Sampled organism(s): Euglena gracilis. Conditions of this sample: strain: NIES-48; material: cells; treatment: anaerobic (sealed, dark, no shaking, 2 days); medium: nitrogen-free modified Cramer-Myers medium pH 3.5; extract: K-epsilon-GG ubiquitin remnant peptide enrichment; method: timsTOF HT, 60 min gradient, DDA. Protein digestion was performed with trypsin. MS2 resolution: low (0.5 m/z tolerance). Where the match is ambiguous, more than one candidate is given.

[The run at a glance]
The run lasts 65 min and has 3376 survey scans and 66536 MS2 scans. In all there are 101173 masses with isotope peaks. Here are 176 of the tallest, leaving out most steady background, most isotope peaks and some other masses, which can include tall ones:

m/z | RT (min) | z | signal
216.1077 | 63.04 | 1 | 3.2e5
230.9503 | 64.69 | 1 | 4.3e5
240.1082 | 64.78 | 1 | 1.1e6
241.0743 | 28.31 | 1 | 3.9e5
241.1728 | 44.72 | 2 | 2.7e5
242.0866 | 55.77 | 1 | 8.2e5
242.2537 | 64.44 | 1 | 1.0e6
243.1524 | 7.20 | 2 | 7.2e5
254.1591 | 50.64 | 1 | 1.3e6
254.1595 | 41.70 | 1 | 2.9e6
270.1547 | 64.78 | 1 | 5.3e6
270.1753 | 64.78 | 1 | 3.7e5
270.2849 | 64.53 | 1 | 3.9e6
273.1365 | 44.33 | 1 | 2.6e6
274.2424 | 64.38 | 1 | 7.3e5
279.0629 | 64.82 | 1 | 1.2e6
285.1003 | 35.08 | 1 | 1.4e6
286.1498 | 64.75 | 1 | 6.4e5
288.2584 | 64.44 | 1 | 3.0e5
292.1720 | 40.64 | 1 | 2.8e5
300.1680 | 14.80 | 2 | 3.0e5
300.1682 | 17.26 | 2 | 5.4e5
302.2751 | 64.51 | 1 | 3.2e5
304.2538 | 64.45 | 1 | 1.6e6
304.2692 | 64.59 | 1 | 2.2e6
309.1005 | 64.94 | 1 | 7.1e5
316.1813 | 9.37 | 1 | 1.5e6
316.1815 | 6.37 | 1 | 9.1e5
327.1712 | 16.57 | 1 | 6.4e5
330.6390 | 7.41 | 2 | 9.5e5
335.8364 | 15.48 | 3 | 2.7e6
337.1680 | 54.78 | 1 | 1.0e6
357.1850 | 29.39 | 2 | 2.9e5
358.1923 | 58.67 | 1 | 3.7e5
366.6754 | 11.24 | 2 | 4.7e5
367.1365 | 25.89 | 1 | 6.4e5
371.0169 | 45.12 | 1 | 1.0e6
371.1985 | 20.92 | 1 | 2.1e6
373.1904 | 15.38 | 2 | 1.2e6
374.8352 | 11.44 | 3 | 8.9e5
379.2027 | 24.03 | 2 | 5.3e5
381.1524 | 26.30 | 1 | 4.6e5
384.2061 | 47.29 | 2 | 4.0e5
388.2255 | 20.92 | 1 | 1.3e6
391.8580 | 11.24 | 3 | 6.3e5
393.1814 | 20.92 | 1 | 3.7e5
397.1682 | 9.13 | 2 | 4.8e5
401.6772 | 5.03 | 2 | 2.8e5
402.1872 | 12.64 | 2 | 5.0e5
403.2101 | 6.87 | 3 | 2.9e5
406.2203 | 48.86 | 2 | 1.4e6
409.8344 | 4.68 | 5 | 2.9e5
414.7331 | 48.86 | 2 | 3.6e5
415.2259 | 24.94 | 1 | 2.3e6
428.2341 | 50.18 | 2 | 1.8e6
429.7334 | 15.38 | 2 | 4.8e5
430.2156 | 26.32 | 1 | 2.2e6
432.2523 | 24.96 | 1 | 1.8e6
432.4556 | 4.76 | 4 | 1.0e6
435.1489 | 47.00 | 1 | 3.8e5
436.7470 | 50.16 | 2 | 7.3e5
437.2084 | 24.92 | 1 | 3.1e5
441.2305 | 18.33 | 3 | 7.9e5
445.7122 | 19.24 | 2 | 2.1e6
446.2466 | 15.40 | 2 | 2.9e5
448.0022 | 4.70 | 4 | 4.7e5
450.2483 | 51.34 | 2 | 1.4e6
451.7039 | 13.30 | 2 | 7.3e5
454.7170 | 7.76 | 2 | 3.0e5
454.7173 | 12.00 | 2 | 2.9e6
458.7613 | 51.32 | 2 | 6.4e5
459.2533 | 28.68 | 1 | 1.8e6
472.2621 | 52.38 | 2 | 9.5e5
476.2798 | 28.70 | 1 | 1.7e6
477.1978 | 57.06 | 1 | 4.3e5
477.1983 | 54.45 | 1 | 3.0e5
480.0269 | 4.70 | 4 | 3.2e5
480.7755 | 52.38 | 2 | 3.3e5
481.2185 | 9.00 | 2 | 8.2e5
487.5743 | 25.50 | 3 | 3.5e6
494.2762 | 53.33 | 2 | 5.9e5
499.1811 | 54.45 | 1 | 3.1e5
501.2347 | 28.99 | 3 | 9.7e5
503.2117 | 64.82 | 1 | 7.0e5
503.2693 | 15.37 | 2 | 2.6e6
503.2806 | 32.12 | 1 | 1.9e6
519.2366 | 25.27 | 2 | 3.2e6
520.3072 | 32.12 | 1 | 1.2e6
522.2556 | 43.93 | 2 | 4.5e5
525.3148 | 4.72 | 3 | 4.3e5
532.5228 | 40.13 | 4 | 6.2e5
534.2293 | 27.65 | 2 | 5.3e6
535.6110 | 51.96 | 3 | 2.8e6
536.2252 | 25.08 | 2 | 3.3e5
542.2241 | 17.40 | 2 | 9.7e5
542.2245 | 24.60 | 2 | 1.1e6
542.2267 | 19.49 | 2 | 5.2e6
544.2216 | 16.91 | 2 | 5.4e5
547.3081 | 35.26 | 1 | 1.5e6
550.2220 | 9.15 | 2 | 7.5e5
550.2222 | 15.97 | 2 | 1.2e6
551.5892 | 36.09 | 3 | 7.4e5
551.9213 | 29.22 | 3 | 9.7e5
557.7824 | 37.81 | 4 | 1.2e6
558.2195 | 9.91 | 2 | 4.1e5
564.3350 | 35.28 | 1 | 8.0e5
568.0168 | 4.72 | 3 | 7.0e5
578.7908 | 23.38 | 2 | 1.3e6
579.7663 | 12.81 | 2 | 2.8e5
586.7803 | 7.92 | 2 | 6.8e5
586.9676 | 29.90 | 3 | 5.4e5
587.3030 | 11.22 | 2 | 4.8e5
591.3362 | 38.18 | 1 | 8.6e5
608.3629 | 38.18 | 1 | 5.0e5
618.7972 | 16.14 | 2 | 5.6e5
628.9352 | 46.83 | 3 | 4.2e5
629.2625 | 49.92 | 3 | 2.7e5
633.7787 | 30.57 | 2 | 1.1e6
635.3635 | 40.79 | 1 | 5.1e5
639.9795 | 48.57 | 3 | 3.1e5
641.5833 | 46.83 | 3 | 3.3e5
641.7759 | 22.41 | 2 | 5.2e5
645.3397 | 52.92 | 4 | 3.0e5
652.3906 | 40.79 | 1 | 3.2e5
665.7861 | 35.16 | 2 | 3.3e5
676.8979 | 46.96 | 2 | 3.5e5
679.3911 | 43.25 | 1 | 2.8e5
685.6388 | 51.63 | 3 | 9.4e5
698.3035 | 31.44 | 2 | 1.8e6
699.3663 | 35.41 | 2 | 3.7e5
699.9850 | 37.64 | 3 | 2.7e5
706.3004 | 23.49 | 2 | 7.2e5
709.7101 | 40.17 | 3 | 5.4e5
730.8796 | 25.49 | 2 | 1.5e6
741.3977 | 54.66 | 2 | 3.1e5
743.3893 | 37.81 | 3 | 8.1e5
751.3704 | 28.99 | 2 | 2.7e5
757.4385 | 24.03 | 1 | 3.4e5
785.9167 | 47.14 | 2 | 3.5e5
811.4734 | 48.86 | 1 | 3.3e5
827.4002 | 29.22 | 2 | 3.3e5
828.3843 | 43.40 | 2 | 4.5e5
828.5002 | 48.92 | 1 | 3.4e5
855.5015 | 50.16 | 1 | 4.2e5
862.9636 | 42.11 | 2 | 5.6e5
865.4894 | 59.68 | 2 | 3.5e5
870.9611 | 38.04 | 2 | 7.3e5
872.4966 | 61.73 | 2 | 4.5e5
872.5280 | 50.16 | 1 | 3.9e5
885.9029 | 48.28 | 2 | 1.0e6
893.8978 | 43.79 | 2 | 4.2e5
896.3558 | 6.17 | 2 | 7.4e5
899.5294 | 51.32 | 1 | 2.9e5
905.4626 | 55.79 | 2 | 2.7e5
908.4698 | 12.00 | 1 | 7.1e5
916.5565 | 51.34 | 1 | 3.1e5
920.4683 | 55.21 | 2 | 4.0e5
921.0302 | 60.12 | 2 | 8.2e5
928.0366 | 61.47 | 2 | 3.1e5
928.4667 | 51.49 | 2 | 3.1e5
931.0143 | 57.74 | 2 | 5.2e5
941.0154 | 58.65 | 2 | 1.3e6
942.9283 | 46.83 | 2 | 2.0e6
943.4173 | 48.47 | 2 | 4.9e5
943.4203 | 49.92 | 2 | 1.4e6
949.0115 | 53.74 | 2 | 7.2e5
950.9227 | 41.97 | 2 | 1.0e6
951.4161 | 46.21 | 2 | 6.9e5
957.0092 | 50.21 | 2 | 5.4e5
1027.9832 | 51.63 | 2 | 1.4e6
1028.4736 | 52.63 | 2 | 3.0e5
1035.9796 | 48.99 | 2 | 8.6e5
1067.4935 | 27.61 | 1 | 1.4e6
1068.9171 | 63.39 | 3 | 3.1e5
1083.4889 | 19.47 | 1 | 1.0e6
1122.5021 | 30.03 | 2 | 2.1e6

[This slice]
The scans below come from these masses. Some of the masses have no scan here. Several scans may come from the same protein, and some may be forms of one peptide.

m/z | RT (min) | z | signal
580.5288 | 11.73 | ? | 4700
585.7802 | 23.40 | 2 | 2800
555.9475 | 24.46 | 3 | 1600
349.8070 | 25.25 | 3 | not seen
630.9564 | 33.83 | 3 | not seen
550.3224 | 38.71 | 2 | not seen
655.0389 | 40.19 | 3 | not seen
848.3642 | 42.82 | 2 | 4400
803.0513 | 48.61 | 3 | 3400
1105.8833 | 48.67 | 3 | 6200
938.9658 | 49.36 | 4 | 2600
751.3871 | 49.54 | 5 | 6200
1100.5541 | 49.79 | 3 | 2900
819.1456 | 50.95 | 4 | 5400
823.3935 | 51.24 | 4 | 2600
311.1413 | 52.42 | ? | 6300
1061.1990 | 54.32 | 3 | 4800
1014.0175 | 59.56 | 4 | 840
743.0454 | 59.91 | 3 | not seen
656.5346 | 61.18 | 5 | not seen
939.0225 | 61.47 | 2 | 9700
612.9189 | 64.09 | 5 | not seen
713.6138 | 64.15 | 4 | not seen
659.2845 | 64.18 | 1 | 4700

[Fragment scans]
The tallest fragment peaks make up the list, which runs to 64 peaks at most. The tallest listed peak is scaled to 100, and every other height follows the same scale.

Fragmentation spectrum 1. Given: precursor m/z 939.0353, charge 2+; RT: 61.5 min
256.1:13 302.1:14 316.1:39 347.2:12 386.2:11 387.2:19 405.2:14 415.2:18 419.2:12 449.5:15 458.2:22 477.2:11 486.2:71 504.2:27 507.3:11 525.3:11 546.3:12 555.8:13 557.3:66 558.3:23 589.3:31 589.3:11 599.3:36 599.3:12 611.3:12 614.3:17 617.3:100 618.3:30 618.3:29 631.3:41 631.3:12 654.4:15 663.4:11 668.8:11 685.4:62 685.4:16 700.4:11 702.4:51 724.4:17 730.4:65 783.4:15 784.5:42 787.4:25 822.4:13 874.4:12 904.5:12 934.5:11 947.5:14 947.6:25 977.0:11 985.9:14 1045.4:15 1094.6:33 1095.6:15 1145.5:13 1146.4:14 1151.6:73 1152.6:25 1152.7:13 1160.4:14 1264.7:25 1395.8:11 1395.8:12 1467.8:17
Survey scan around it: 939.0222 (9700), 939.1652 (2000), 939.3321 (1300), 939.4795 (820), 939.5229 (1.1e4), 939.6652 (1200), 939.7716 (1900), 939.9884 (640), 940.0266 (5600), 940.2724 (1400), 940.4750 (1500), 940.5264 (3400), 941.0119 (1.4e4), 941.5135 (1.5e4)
What each peak is: no assignments
Sequence: none found

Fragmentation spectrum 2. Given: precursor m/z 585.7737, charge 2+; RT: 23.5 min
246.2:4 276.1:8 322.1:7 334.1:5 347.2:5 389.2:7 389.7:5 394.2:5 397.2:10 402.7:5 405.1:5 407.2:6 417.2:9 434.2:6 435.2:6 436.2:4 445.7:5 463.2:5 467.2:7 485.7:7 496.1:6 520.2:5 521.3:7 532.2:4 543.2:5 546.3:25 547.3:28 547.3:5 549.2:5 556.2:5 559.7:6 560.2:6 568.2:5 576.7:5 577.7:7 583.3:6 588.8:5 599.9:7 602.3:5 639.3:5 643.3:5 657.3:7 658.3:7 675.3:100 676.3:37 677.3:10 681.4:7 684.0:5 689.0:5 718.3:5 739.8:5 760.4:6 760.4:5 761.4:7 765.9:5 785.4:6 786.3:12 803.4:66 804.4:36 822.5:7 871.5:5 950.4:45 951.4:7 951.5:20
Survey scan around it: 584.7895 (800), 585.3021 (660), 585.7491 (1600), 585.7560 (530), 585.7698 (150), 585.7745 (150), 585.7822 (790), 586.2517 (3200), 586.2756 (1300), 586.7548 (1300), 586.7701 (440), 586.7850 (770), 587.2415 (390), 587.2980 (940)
What each peak is: 417.2 is y3+; 496.1 is b4+; 546.3 is y4+; 657.3 is y5-H2O+; 658.3 is y5-NH3+; 675.3 is y5+; 676.3 is y5+ M+1; 785.4 is y6-H2O+; 786.3 is y6-NH3+; 803.4 is y6+; 804.4 is y6+ M+1; 950.4 is y7+; 951.4 is y7+ M+1
Sequence: GYFQEEIER (confidence 99%)
Source protein: Photosystem II CP47 reaction center protein (psbB, P14813, Euglena gracilis)

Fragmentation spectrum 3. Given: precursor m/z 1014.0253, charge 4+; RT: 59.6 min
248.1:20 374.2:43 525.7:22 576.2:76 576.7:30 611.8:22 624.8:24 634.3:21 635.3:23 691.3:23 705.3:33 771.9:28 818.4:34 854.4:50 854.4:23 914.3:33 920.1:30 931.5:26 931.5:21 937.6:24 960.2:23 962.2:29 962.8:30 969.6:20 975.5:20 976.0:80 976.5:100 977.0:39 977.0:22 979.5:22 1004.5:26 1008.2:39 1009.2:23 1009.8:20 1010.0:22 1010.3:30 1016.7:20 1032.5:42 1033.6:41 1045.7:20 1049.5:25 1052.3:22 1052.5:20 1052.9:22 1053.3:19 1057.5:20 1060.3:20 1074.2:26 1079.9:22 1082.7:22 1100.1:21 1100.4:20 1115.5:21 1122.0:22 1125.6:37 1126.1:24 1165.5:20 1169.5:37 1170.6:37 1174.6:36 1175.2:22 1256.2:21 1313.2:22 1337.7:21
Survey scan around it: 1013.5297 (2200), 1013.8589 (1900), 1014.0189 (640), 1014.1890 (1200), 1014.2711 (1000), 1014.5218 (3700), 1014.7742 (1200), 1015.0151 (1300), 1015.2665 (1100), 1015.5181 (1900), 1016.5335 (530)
What each peak is: no assignments
Sequence: unidentified

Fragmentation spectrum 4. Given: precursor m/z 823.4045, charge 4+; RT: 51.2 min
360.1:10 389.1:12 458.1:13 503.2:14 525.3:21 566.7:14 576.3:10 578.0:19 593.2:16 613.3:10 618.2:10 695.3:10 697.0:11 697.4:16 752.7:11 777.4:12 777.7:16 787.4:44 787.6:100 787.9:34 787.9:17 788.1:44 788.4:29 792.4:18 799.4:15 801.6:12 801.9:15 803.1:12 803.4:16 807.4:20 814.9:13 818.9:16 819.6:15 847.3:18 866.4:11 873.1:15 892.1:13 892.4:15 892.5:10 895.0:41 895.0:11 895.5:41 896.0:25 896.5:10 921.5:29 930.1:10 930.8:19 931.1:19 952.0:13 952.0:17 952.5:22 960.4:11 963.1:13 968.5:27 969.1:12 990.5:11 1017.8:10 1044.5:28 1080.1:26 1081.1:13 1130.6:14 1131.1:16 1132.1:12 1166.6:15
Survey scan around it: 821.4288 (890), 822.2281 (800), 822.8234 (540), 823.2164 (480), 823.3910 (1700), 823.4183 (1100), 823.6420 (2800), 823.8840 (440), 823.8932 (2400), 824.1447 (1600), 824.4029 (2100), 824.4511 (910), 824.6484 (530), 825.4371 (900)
What each peak is: 389.1 is b4+; 503.2 is b5+; 618.2 is b6+; 792.4 is y7+; 847.3 is b9+; 866.4 is y15++; 895.0 is y16++; 921.5 is y8+; 960.4 is b10+; 1044.5 is y18++; 1080.1 is y19++; 1130.6 is y20++
Sequence: SGPM(+15.99)NN(+0.98)GDGIATAWLGHAVFIDKEGNSLFVR (confidence 85%); or SGPM(+15.99)N(+0.98)NGDGIATAWLGHAVFIDKEGNSLFVR (confidence 10%)
The fragments leave the site open.
Source protein: Photosystem II CP47 reaction center protein (psbB, P14813, Euglena gracilis)

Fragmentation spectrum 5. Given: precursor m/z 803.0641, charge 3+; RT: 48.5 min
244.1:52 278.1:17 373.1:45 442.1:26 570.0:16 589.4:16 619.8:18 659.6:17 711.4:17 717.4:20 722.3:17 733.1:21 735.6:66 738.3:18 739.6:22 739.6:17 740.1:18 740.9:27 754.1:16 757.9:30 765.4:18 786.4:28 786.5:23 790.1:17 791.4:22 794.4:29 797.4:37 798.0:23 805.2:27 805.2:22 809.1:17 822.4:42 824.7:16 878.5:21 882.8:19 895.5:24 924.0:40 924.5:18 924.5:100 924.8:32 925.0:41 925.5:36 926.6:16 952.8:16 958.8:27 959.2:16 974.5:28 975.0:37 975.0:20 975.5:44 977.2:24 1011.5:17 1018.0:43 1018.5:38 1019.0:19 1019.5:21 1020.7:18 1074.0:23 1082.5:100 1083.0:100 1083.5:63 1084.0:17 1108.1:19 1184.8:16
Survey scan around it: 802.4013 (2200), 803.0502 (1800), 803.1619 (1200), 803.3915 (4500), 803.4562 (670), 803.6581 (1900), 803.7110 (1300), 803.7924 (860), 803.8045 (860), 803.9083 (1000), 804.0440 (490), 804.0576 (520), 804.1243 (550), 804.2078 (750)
What each peak is: 244.1 is b2+; 373.1 is b3+; 442.1 is b4-H2O+; 722.3 is y20+++; 765.4 is b7+; 786.4 is y14++; 797.4 is p-H2O+++; 822.4 is y15++; 895.5 is y16++; 924.5 is y17++; 952.8 is b17++; 975.0 is y18++; 1018.0 is y19++; 1082.5 is y20++
Sequence: DQESTGFAWWAGNARLINVSGK (confidence 90%)
Source protein: Photosystem II CP43 reaction center protein (psbC, P05700, Euglena gracilis)

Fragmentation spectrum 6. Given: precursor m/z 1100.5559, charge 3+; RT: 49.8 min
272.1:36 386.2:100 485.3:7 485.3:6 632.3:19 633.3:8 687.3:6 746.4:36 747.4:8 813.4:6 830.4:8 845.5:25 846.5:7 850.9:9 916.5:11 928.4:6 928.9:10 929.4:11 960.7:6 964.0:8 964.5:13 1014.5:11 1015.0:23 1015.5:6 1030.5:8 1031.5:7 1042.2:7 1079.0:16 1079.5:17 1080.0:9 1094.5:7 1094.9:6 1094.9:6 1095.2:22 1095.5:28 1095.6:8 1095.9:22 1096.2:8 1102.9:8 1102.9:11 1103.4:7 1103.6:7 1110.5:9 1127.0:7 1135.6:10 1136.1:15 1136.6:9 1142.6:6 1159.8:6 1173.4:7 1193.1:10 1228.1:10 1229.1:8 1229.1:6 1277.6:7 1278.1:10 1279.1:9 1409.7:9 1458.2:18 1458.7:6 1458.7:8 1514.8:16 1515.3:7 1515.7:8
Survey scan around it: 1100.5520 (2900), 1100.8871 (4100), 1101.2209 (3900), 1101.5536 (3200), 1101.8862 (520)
What each peak is: 272.1 is y2+ or b3+; 386.2 is y3+; 485.3 is y4+; 632.3 is y5+; 633.3 is y5+ M+1; 687.3 is y12++; 746.4 is y6+; 747.4 is y6+ M+1; 845.5 is y7+; 846.5 is y7+ M+1; 850.9 is b17++; 916.5 is y8+; 928.9 is b19++; 964.5 is b20++; 1015.0 is b21++; 1030.5 is y9+; 1079.0 is b22++; 1094.5 is p-H2O+++; 1136.1 is b23++; 1142.6 is b11+; 1193.1 is b24++; 1228.1 is b25++; 1277.6 is b26++; 1514.8 is y29++ or b30++
Sequence: AAEYMTHAPLGSLNSVGGVATEINAVNFVNPR (confidence 99%)
Source protein: Photosystem II CP43 reaction center protein (psbC, P05700, Euglena gracilis)

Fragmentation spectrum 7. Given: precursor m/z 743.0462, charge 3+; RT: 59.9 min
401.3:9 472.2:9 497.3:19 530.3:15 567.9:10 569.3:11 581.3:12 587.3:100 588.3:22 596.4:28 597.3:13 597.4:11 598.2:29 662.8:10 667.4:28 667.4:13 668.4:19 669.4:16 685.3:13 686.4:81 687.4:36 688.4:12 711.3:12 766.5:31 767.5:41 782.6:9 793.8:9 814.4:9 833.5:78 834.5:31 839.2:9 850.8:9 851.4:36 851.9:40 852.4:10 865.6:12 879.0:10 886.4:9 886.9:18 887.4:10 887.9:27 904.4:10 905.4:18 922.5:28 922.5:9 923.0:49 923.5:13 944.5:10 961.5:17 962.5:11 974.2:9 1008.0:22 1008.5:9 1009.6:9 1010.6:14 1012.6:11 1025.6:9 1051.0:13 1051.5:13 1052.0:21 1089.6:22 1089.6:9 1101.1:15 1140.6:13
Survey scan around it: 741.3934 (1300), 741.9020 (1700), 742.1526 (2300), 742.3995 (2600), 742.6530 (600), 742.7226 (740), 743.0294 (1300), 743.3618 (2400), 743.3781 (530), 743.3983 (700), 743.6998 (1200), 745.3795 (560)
What each peak is: no assignments
Sequence: no peptide assigned

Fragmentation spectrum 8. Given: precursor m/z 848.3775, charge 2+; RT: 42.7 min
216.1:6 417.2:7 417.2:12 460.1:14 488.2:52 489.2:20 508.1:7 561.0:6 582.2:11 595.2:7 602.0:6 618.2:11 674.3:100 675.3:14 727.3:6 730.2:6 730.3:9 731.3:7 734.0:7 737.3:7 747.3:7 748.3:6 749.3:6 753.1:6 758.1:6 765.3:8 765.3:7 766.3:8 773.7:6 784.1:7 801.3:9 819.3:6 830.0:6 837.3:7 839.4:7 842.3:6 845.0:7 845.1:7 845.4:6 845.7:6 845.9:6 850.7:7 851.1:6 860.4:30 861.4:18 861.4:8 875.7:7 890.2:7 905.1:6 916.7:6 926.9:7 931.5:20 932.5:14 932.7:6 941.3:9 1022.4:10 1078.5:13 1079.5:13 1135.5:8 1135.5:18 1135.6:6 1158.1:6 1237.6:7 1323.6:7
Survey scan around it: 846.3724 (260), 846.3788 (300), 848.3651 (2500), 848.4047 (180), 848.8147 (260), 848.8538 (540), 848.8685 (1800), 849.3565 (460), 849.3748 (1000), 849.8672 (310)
What each peak is: 216.1 is a2+; 417.2 is y4+; 460.1 is b4+; 488.2 is y5+; 489.2 is y5+ M+1; 618.2 is b6+; 674.3 is y6+; 675.3 is y6+ M+1; 737.3 is a7+; 747.3 is b7-H2O+; 765.3 is b7+; 819.3 is b8-NH3+; 839.4 is p-H2O++; 842.3 is y7-H2O+; 860.4 is y7+; 861.4 is y7+ M+1; 931.5 is y8+; 932.5 is y8+ M+1; 1022.4 is b9+; 1078.5 is y9+; 1135.5 is y10+; 1323.6 is y12+
Sequence: DQESTGFAWWAGNAR (confidence 99%)
Source protein: Photosystem II CP43 reaction center protein (psbC, P05700, Euglena gracilis)

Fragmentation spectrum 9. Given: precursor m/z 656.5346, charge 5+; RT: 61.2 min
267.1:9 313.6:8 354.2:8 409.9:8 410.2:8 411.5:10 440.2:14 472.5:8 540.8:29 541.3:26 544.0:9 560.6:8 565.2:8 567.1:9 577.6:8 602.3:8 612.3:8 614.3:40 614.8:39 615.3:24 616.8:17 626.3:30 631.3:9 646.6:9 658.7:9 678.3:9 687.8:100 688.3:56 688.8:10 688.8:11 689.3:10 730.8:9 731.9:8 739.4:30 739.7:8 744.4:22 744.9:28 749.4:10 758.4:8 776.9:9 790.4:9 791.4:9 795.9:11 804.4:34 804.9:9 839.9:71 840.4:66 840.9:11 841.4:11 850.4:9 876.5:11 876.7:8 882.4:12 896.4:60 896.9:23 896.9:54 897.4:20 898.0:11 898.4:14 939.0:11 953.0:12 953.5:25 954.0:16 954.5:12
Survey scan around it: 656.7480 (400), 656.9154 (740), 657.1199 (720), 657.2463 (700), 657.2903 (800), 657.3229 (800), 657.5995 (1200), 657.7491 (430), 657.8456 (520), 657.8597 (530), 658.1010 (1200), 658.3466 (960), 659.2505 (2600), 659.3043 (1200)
What each peak is: 313.6 is y5++; 409.9 is b7++; 440.2 is y4+; 614.3 is y10++; 626.3 is y5+; 687.8 is y11++ or b12++; 730.8 is b13++; 739.4 is y6+; 804.4 is b14++; 839.9 is b15++; 876.5 is y7+; 896.4 is b16++; 953.0 is b17++
Sequence: SSPRGWFTFGHLSFALIFFFGHIWHGAR (confidence 99%)
Source protein: Photosystem II CP47 reaction center protein (psbB, P14813, Euglena gracilis)

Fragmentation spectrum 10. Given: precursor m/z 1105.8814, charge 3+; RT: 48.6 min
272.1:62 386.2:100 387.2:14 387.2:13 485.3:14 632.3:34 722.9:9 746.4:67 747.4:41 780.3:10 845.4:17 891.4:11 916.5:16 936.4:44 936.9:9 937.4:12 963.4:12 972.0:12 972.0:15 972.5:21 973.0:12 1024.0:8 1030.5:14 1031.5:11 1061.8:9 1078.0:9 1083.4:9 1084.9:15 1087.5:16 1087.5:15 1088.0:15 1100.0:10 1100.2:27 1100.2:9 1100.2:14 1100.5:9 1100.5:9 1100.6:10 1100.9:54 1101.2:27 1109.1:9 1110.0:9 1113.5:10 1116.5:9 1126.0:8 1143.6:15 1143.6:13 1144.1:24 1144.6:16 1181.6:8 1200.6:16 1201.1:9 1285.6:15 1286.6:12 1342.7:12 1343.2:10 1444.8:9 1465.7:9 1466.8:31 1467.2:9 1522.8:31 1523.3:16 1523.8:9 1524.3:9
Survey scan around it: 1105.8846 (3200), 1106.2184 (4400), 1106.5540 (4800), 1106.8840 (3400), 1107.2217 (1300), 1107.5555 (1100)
Compared with scan 6, this peptide measures about 15.98 Da heavier. Recurring here: scan 6's y3+, y4+, y5+, y6+, y7+, y8+ and y9+. Shifted by that mass, divided by the ion's charge: that scan's b19++ to 936.4, b20++ to 972.5, b22++ to 1087.5, b24++ to 1200.6, b26++ to 1285.6.
What each peak is: 272.1 is y2+ or b3+; 386.2 is y3+; 387.2 is y3+ M+1; 485.3 is y4+; 632.3 is y5+; 722.9 is y13++; 746.4 is y6+; 747.4 is y6+ M+1; 780.3 is b15++; 845.4 is y7+; 891.4 is b8+; 916.5 is y8+; 936.4 is b19++; 972.5 is b20++; 1030.5 is y9+; 1031.5 is y9+ M+1; 1078.0 is b22-H2O++; 1087.5 is b22++; 1100.2 is p-H2O+++; 1143.6 is y10+; 1200.6 is b24++; 1285.6 is b26++; 1342.7 is b27++; 1444.8 is y13+; 1465.7 is b29++; 1522.8 is y29++ or b30++
Sequence: AAEYM(+15.99)THAPLGSLNSVGGVATEINAVNFVNPR (confidence 90%)
Source protein: Photosystem II CP43 reaction center protein (psbC, P05700, Euglena gracilis)

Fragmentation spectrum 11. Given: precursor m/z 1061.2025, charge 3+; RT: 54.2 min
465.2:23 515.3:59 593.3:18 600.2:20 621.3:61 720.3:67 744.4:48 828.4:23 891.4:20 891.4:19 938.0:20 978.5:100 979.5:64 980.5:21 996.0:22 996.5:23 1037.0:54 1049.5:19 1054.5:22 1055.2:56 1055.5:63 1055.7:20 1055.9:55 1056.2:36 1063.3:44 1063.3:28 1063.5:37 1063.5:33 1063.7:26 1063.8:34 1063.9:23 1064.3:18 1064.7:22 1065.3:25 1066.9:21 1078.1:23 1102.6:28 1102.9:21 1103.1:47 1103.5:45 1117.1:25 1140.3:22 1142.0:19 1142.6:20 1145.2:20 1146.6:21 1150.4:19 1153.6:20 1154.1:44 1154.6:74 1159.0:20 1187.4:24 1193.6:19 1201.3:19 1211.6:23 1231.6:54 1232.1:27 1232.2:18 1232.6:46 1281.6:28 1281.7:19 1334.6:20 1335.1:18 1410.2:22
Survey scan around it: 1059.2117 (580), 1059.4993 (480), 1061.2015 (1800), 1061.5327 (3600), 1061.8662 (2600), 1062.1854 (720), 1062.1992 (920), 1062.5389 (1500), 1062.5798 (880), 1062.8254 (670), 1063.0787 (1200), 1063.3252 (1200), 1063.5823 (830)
What each peak is: 465.2 is a4+; 515.3 is y5+; 593.3 is a5+; 621.3 is b5+; 720.3 is b6+; 744.4 is y7+; 828.4 is y16++; 891.4 is y8+; 938.0 is b17++; 978.5 is y9+; 979.5 is y9+ M+1; 996.0 is b18++; 1037.0 is b19-H2O++; 1055.5 is p-H2O+++; 1102.6 is b20++; 1103.5 is y20++; 1154.1 is y21++; 1231.6 is y23++; 1281.6 is y24++
Sequence: YSIEQVGVTVRFFGGSFDTLSFNDPATVK (confidence 90%)
Source protein: Photosystem II CP47 reaction center protein (psbB, P14813, Euglena gracilis)

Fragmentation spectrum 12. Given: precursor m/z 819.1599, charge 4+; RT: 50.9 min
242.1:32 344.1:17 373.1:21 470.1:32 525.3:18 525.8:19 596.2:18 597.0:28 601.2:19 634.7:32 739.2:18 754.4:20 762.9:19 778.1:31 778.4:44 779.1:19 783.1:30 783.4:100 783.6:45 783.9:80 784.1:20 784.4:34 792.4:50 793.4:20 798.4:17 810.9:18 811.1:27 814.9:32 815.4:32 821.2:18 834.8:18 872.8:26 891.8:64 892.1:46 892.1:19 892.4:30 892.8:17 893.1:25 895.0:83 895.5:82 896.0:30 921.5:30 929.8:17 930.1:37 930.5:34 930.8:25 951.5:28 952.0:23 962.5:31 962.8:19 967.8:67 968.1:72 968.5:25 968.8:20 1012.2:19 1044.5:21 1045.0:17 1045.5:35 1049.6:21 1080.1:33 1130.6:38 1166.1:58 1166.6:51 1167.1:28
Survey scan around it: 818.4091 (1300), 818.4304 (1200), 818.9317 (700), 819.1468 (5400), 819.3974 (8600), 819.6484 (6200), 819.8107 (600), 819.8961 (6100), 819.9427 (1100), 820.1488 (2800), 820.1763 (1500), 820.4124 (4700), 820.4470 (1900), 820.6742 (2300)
Relative to scan 4, this peptide measures about 16.98 Da lighter. The peaks in common include that scan's y7+, y8+, y16++, y18++, y19++ and y20++. Moved by the same mass: scan 4's b6+ to 601.2.
What each peak is: 242.1 is b3+; 373.1 is b4+; 525.3 is y9++; 601.2 is b6+; 754.4 is y20+++; 762.9 is b16-H2O++ or y13++; 778.1 is y21+++; 792.4 is y7+; 793.4 is y7+ M+1; 814.9 is p-H2O++++; 834.8 is y23+++; 892.1 is y25+++; 895.0 is y16++; 921.5 is y8+; 930.1 is y26+++; 951.5 is y17++; 968.1 is y27+++; 1044.5 is y18++; 1049.6 is y9+; 1080.1 is y19++; 1130.6 is y20++; 1166.1 is y21++
Sequence: SGPMNNGDGIATAWLGHAVFIDKEGNSLFVR (confidence 99%)
Source protein: Photosystem II CP47 reaction center protein (psbB, P14813, Euglena gracilis)

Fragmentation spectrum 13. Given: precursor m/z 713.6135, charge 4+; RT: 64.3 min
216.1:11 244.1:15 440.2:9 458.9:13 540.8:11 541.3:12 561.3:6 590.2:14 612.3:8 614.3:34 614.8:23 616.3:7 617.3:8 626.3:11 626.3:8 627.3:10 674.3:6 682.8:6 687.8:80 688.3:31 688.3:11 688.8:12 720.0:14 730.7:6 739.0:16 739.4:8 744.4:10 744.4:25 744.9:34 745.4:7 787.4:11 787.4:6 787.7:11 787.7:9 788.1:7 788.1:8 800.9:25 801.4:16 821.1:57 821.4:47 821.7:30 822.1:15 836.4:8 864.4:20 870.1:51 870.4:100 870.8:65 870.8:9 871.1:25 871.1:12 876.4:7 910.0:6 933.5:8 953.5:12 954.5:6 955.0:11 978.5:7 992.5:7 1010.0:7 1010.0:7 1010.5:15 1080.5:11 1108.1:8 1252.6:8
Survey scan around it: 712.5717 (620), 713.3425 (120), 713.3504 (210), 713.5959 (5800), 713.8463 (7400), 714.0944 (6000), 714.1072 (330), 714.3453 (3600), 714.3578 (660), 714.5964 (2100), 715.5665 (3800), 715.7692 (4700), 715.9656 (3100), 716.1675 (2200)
Compared with scan 9, this peptide measures about 427.21 Da lighter. Shared peaks include that scan's y4+, y5+, y7+ and y10++. Shifted by that mass, divided by the ion's charge: scan 9's b16++ to 682.8 (b12++ here).
What each peak is: 216.1 is a2+; 244.1 is b2+; 440.2 is y4+; 540.8 is y9++; 614.3 is y10++; 626.3 is y5+; 682.8 is b12++; 687.8 is y11++; 744.9 is y12++; 787.7 is y20+++; 800.9 is y13++; 821.1 is y21+++; 836.4 is y14++; 870.4 is y22+++; 876.4 is y7+; 910.0 is y15++; 933.5 is y8+; 953.5 is y16++; 1010.5 is y17++; 1080.5 is y9+
Sequence: GWFTFGHLSFALIFFFGHIWHGAR (confidence 99%)
Source protein: Photosystem II CP47 reaction center protein (psbB, P14813, Euglena gracilis)

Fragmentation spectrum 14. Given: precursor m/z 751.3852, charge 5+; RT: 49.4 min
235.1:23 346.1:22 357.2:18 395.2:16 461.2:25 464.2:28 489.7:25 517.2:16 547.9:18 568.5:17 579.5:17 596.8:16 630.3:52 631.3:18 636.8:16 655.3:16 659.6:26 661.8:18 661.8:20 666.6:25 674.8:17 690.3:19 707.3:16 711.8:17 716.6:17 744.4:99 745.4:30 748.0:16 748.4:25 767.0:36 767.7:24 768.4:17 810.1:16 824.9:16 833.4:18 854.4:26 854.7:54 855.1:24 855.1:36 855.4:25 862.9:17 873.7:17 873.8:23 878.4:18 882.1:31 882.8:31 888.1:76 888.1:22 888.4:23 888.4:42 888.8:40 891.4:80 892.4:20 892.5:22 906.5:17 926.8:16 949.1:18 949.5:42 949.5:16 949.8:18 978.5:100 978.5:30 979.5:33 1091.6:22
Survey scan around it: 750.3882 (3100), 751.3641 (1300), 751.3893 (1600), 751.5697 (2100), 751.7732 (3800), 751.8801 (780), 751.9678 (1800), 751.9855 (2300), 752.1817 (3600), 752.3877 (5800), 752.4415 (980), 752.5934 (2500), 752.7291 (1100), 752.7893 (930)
Compared with scan 11, the neutral mass is about 571.30 Da heavier. Shared peaks include that scan's y7+, y8+ and y9+.
What each peak is: 357.2 is b3+; 489.7 is y9++; 596.8 is b10++ or y11++; 630.3 is y6+; 631.3 is y6+ M+1; 674.8 is b12++; 707.3 is a6+; 744.4 is y7+; 745.4 is y7+ M+1; 748.0 is p-H2O^5; 767.0 is b21+++; 854.7 is y24+++ or b23+++; 888.1 is b24+++; 891.4 is y8+; 892.4 is y8+ M+1; 978.5 is y9+; 1091.6 is y10+
Sequence: RAESKYSIEQVGVTVRFFGGSFDTLSFNDPATVK (confidence 90%)
Source protein: Photosystem II CP47 reaction center protein (psbB, P14813, Euglena gracilis)

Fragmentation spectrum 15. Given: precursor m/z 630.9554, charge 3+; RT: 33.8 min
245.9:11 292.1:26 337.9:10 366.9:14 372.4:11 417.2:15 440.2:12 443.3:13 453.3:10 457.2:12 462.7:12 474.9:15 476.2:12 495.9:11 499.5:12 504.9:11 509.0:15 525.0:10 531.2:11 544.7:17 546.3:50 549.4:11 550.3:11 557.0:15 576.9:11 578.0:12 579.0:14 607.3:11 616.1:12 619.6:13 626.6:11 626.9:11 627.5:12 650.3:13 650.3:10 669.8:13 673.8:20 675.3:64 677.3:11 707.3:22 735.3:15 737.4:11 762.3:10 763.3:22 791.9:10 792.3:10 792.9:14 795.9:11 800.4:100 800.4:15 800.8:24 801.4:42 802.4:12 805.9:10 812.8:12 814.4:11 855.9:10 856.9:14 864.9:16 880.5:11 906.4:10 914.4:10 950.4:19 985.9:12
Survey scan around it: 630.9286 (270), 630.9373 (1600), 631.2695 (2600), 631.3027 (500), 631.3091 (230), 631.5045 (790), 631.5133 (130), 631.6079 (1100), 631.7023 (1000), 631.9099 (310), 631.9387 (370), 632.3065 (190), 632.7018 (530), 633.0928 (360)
Compared with scan 2, this peptide measures about 720.31 Da heavier. The peaks in common include scan 2's y3+, y4+, y5+ and y7+.
What each peak is: 292.1 is b2+; 417.2 is y3+; 476.2 is y7++; 544.7 is b8++; 546.3 is y4+; 650.3 is y10++; 675.3 is y5+; 707.3 is y11++; 800.4 is y12++; 950.4 is y7+
Sequence: YQWDKGYFQEEIER (confidence 99%)
Source protein: Photosystem II CP47 reaction center protein (psbB, P14813, Euglena gracilis)

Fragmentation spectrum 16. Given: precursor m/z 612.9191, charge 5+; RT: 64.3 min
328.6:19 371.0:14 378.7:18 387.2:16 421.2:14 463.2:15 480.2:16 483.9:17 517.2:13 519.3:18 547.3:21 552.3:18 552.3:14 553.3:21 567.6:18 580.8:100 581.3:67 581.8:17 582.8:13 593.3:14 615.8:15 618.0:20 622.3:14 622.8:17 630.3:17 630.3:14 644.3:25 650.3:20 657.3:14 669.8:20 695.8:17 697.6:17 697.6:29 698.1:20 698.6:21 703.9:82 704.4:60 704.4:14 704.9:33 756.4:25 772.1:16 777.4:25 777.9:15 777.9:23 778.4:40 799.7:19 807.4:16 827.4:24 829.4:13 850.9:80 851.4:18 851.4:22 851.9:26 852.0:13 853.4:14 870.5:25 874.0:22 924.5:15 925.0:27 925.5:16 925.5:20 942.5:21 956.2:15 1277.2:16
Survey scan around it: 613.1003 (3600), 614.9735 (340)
What each peak is: 387.2 is b3+; 483.9 is y8++; 580.8 is y10++; 650.3 is y6-NH3+; 703.9 is y12++; 777.4 is y13++; 850.9 is y14++; 853.4 is y7+; 925.0 is y15++
Sequence: SWLATSHFVLAFFFFVGHLWHAGRAR (confidence 90%)
Source protein: Photosystem II CP43 reaction center protein (psbC, P05700, Euglena gracilis)

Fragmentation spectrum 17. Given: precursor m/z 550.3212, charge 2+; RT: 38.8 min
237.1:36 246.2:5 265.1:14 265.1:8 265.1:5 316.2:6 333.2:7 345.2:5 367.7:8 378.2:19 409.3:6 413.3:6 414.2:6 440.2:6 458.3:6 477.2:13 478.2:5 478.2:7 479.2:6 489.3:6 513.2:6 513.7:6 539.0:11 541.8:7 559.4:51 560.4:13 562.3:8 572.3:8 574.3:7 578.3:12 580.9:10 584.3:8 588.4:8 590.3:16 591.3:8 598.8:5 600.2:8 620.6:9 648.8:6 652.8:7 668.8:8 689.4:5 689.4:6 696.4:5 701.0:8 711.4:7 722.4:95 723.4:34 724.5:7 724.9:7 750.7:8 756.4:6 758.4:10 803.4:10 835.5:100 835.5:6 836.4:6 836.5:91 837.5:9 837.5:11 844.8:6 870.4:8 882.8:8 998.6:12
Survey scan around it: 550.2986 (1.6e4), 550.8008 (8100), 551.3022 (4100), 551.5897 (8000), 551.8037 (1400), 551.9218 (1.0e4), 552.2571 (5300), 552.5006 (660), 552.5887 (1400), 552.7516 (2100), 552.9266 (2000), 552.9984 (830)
What each peak is: 237.1 is a2+; 246.2 is y2+; 265.1 is b2+; 345.2 is y3+; 378.2 is b3+; 458.3 is y4+; 513.2 is a4+; 559.4 is y5+; 560.4 is y5+ M+1; 722.4 is y6+; 723.4 is y6+ M+1; 835.5 is y7+; 998.6 is y8+
Sequence: TYLYTLVVK (confidence 99%)
Source protein: Large ribosomal subunit protein eL38 (A0A7L5NY24, Euglena gracilis)

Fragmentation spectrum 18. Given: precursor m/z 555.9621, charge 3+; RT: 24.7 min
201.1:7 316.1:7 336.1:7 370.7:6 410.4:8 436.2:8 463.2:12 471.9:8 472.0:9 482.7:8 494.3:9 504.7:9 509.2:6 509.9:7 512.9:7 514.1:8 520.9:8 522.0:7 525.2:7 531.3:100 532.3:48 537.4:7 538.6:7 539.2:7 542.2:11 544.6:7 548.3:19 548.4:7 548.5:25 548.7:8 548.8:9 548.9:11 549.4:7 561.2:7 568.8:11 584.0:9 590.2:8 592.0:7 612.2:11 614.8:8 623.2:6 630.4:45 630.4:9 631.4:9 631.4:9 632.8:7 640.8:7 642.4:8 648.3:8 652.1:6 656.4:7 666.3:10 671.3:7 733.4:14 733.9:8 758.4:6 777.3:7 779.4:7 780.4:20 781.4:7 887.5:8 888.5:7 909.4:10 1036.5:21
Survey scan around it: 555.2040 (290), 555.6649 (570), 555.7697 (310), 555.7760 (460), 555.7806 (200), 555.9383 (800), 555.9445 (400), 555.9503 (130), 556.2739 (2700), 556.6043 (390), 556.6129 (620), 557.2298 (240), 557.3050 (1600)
What each peak is: 201.1 is b2+; 531.3 is y5+; 532.3 is y5+ M+1; 561.2 is b5-H2O+; 568.8 is b10++; 630.4 is y6+; 648.3 is b6-H2O+; 666.3 is b6+; 733.4 is y13++; 758.4 is y7+; 779.4 is b7+; 887.5 is y8+; 1036.5 is b9+
Sequence: AESKYSIEQVGVTVR (confidence 99%)
Source protein: Photosystem II CP47 reaction center protein (psbB, P14813, Euglena gracilis)

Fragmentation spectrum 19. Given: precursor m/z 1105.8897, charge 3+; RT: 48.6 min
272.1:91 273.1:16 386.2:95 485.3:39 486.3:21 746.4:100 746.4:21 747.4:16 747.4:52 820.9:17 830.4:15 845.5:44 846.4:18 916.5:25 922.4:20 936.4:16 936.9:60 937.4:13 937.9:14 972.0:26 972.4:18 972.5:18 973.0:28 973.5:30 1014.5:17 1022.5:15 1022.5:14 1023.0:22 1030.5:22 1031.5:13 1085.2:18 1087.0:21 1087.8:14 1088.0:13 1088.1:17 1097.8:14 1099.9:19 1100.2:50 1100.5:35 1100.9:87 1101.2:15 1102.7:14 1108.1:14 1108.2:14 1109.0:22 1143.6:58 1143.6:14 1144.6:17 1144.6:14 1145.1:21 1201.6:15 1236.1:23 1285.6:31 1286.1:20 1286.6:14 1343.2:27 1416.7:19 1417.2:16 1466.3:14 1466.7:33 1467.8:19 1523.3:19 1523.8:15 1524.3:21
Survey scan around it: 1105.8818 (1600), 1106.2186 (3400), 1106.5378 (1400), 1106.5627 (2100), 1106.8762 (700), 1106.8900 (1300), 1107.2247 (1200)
The same precursor as scan 10 and at about the same time. Recurring here: scan 10's b26++, y3+, y4+, y6+, y7+, y8+, y9+ and y10+.
What each peak is: 272.1 is y2+ or b3+; 386.2 is y3+; 485.3 is y4+; 746.4 is y6+; 830.4 is b16++; 845.5 is y7+; 846.4 is y7+ M+1; 916.5 is y8+; 922.4 is y18++; 936.9 is b19++; 972.0 is b20++; 1023.0 is b21++; 1030.5 is y9+; 1031.5 is y9+ M+1; 1087.0 is b22++; 1100.2 is p-H2O+++; 1108.1 is y22++; 1143.6 is y10+; 1236.1 is b25++; 1285.6 is b26++
Sequence: AAEYM(+15.99)THAPLGSLNSVGGVATEINAVNFVNPR (confidence 90%)
Source protein: Photosystem II CP43 reaction center protein (psbC, P05700, Euglena gracilis)

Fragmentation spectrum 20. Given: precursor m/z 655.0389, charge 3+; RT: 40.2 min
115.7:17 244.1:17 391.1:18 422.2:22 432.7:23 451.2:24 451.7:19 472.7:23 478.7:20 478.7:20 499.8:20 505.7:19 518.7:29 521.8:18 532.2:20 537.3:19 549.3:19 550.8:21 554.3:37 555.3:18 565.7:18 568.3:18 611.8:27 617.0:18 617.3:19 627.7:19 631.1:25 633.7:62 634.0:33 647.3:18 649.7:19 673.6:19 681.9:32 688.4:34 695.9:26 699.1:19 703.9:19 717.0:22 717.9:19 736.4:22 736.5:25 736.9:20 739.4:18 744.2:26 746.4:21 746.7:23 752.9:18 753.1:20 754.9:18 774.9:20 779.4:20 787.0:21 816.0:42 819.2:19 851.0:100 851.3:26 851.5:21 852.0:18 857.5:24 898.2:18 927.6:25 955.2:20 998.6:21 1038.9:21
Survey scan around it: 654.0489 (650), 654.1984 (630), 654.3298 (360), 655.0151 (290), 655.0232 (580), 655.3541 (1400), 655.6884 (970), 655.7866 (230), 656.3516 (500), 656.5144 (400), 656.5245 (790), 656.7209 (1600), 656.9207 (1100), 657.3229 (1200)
What each peak is: no assignments
Sequence: unassigned

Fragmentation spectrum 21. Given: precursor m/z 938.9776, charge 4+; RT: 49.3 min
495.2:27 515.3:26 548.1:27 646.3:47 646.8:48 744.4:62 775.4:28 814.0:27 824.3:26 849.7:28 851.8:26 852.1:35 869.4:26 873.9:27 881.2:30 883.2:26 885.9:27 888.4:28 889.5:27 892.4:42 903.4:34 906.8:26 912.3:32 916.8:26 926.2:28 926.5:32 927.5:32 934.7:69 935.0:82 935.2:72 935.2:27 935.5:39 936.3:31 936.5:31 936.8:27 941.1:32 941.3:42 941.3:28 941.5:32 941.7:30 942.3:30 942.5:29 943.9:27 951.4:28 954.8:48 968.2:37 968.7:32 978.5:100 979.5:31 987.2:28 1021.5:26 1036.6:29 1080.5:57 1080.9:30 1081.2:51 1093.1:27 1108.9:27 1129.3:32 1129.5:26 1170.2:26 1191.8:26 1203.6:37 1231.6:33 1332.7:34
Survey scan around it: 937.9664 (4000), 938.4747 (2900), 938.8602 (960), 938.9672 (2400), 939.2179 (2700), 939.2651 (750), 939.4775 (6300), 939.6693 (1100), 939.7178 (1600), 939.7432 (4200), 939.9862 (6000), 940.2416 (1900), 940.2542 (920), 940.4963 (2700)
The same neutral mass as scan 14, in a different charge state and at about the same time. Shared peaks include scan 14's b24+++, y7+ and y9+.
What each peak is: 515.3 is y5+; 646.3 is b11++; 744.4 is y7+; 888.4 is b24+++; 934.7 is p-H2O++++; 978.5 is y9+; 979.5 is y9+ M+1; 1080.5 is b29+++; 1203.6 is y22++; 1231.6 is y23++
Sequence: RAESKYSIEQVGVTVRFFGGSFDTLSFNDPATVK (confidence 90%)
Source protein: Photosystem II CP47 reaction center protein (psbB, P14813, Euglena gracilis)

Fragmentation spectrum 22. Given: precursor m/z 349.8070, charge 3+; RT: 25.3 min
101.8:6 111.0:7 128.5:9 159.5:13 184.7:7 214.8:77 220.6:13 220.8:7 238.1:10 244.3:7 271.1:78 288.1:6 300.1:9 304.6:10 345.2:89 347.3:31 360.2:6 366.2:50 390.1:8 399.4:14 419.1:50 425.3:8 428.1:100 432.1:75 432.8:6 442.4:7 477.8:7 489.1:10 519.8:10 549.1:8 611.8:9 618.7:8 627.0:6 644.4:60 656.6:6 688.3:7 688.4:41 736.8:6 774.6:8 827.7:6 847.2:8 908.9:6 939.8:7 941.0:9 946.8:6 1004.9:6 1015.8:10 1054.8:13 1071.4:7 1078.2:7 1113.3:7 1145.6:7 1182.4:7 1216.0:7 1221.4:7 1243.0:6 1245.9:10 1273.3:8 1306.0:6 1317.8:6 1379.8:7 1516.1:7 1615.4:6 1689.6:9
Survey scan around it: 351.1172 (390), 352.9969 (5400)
What each peak is: no assignments
Sequence: unknown

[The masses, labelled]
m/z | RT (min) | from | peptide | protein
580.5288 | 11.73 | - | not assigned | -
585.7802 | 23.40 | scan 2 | GYFQEEIER | psbB
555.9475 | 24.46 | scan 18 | AESKYSIEQVGVTVR | psbB
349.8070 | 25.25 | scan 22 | not assigned | -
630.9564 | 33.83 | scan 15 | YQWDKGYFQEEIER | psbB
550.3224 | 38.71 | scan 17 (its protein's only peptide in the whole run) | TYLYTLVVK | Large ribosomal subunit protein eL38 (A0A7L5NY24) (rests on one peptide)
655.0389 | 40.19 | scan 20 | not assigned | -
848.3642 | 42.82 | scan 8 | DQESTGFAWWAGNAR | psbC
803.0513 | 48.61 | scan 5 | DQESTGFAWWAGNARLINVSGK | psbC
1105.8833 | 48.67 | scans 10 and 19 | AAEYM(+15.99)THAPLGSLNSVGGVATEINAVNFVNPR | psbC
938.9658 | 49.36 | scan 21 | RAESKYSIEQVGVTVRFFGGSFDTLSFNDPATVK | psbB
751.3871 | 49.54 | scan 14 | RAESKYSIEQVGVTVRFFGGSFDTLSFNDPATVK | psbB
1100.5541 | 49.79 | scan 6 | AAEYMTHAPLGSLNSVGGVATEINAVNFVNPR | psbC
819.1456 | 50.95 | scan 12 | SGPMNNGDGIATAWLGHAVFIDKEGNSLFVR | psbB
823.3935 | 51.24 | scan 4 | SGPM(+15.99)NN(+0.98)GDGIATAWLGHAVFIDKEGNSLFVR (site uncertain) | psbB
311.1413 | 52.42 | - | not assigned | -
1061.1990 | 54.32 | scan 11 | YSIEQVGVTVRFFGGSFDTLSFNDPATVK | psbB
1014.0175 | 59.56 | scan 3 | not assigned | -
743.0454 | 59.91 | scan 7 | not assigned | -
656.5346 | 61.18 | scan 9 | SSPRGWFTFGHLSFALIFFFGHIWHGAR | psbB
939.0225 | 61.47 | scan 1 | not assigned | -
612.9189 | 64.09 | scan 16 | SWLATSHFVLAFFFFVGHLWHAGRAR | psbC
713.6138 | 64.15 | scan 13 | GWFTFGHLSFALIFFFGHIWHGAR | psbB
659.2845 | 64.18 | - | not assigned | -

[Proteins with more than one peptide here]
- Scans 2, 4, 9, 11, 12, 13, 14, 15, 18 and 21: 8 peptides of Photosystem II CP47 reaction center protein (psbB, P14813, Euglena gracilis). These scans cover residues 273-286, 327-357, 385-418 and 445-472 of its 508 residues.
- Scans 5, 6, 8, 10, 16 and 19: 4 peptides of Photosystem II CP43 reaction center protein (psbC, P05700, Euglena gracilis). These scans cover residues 15-36 and 380-437 of its 461 residues.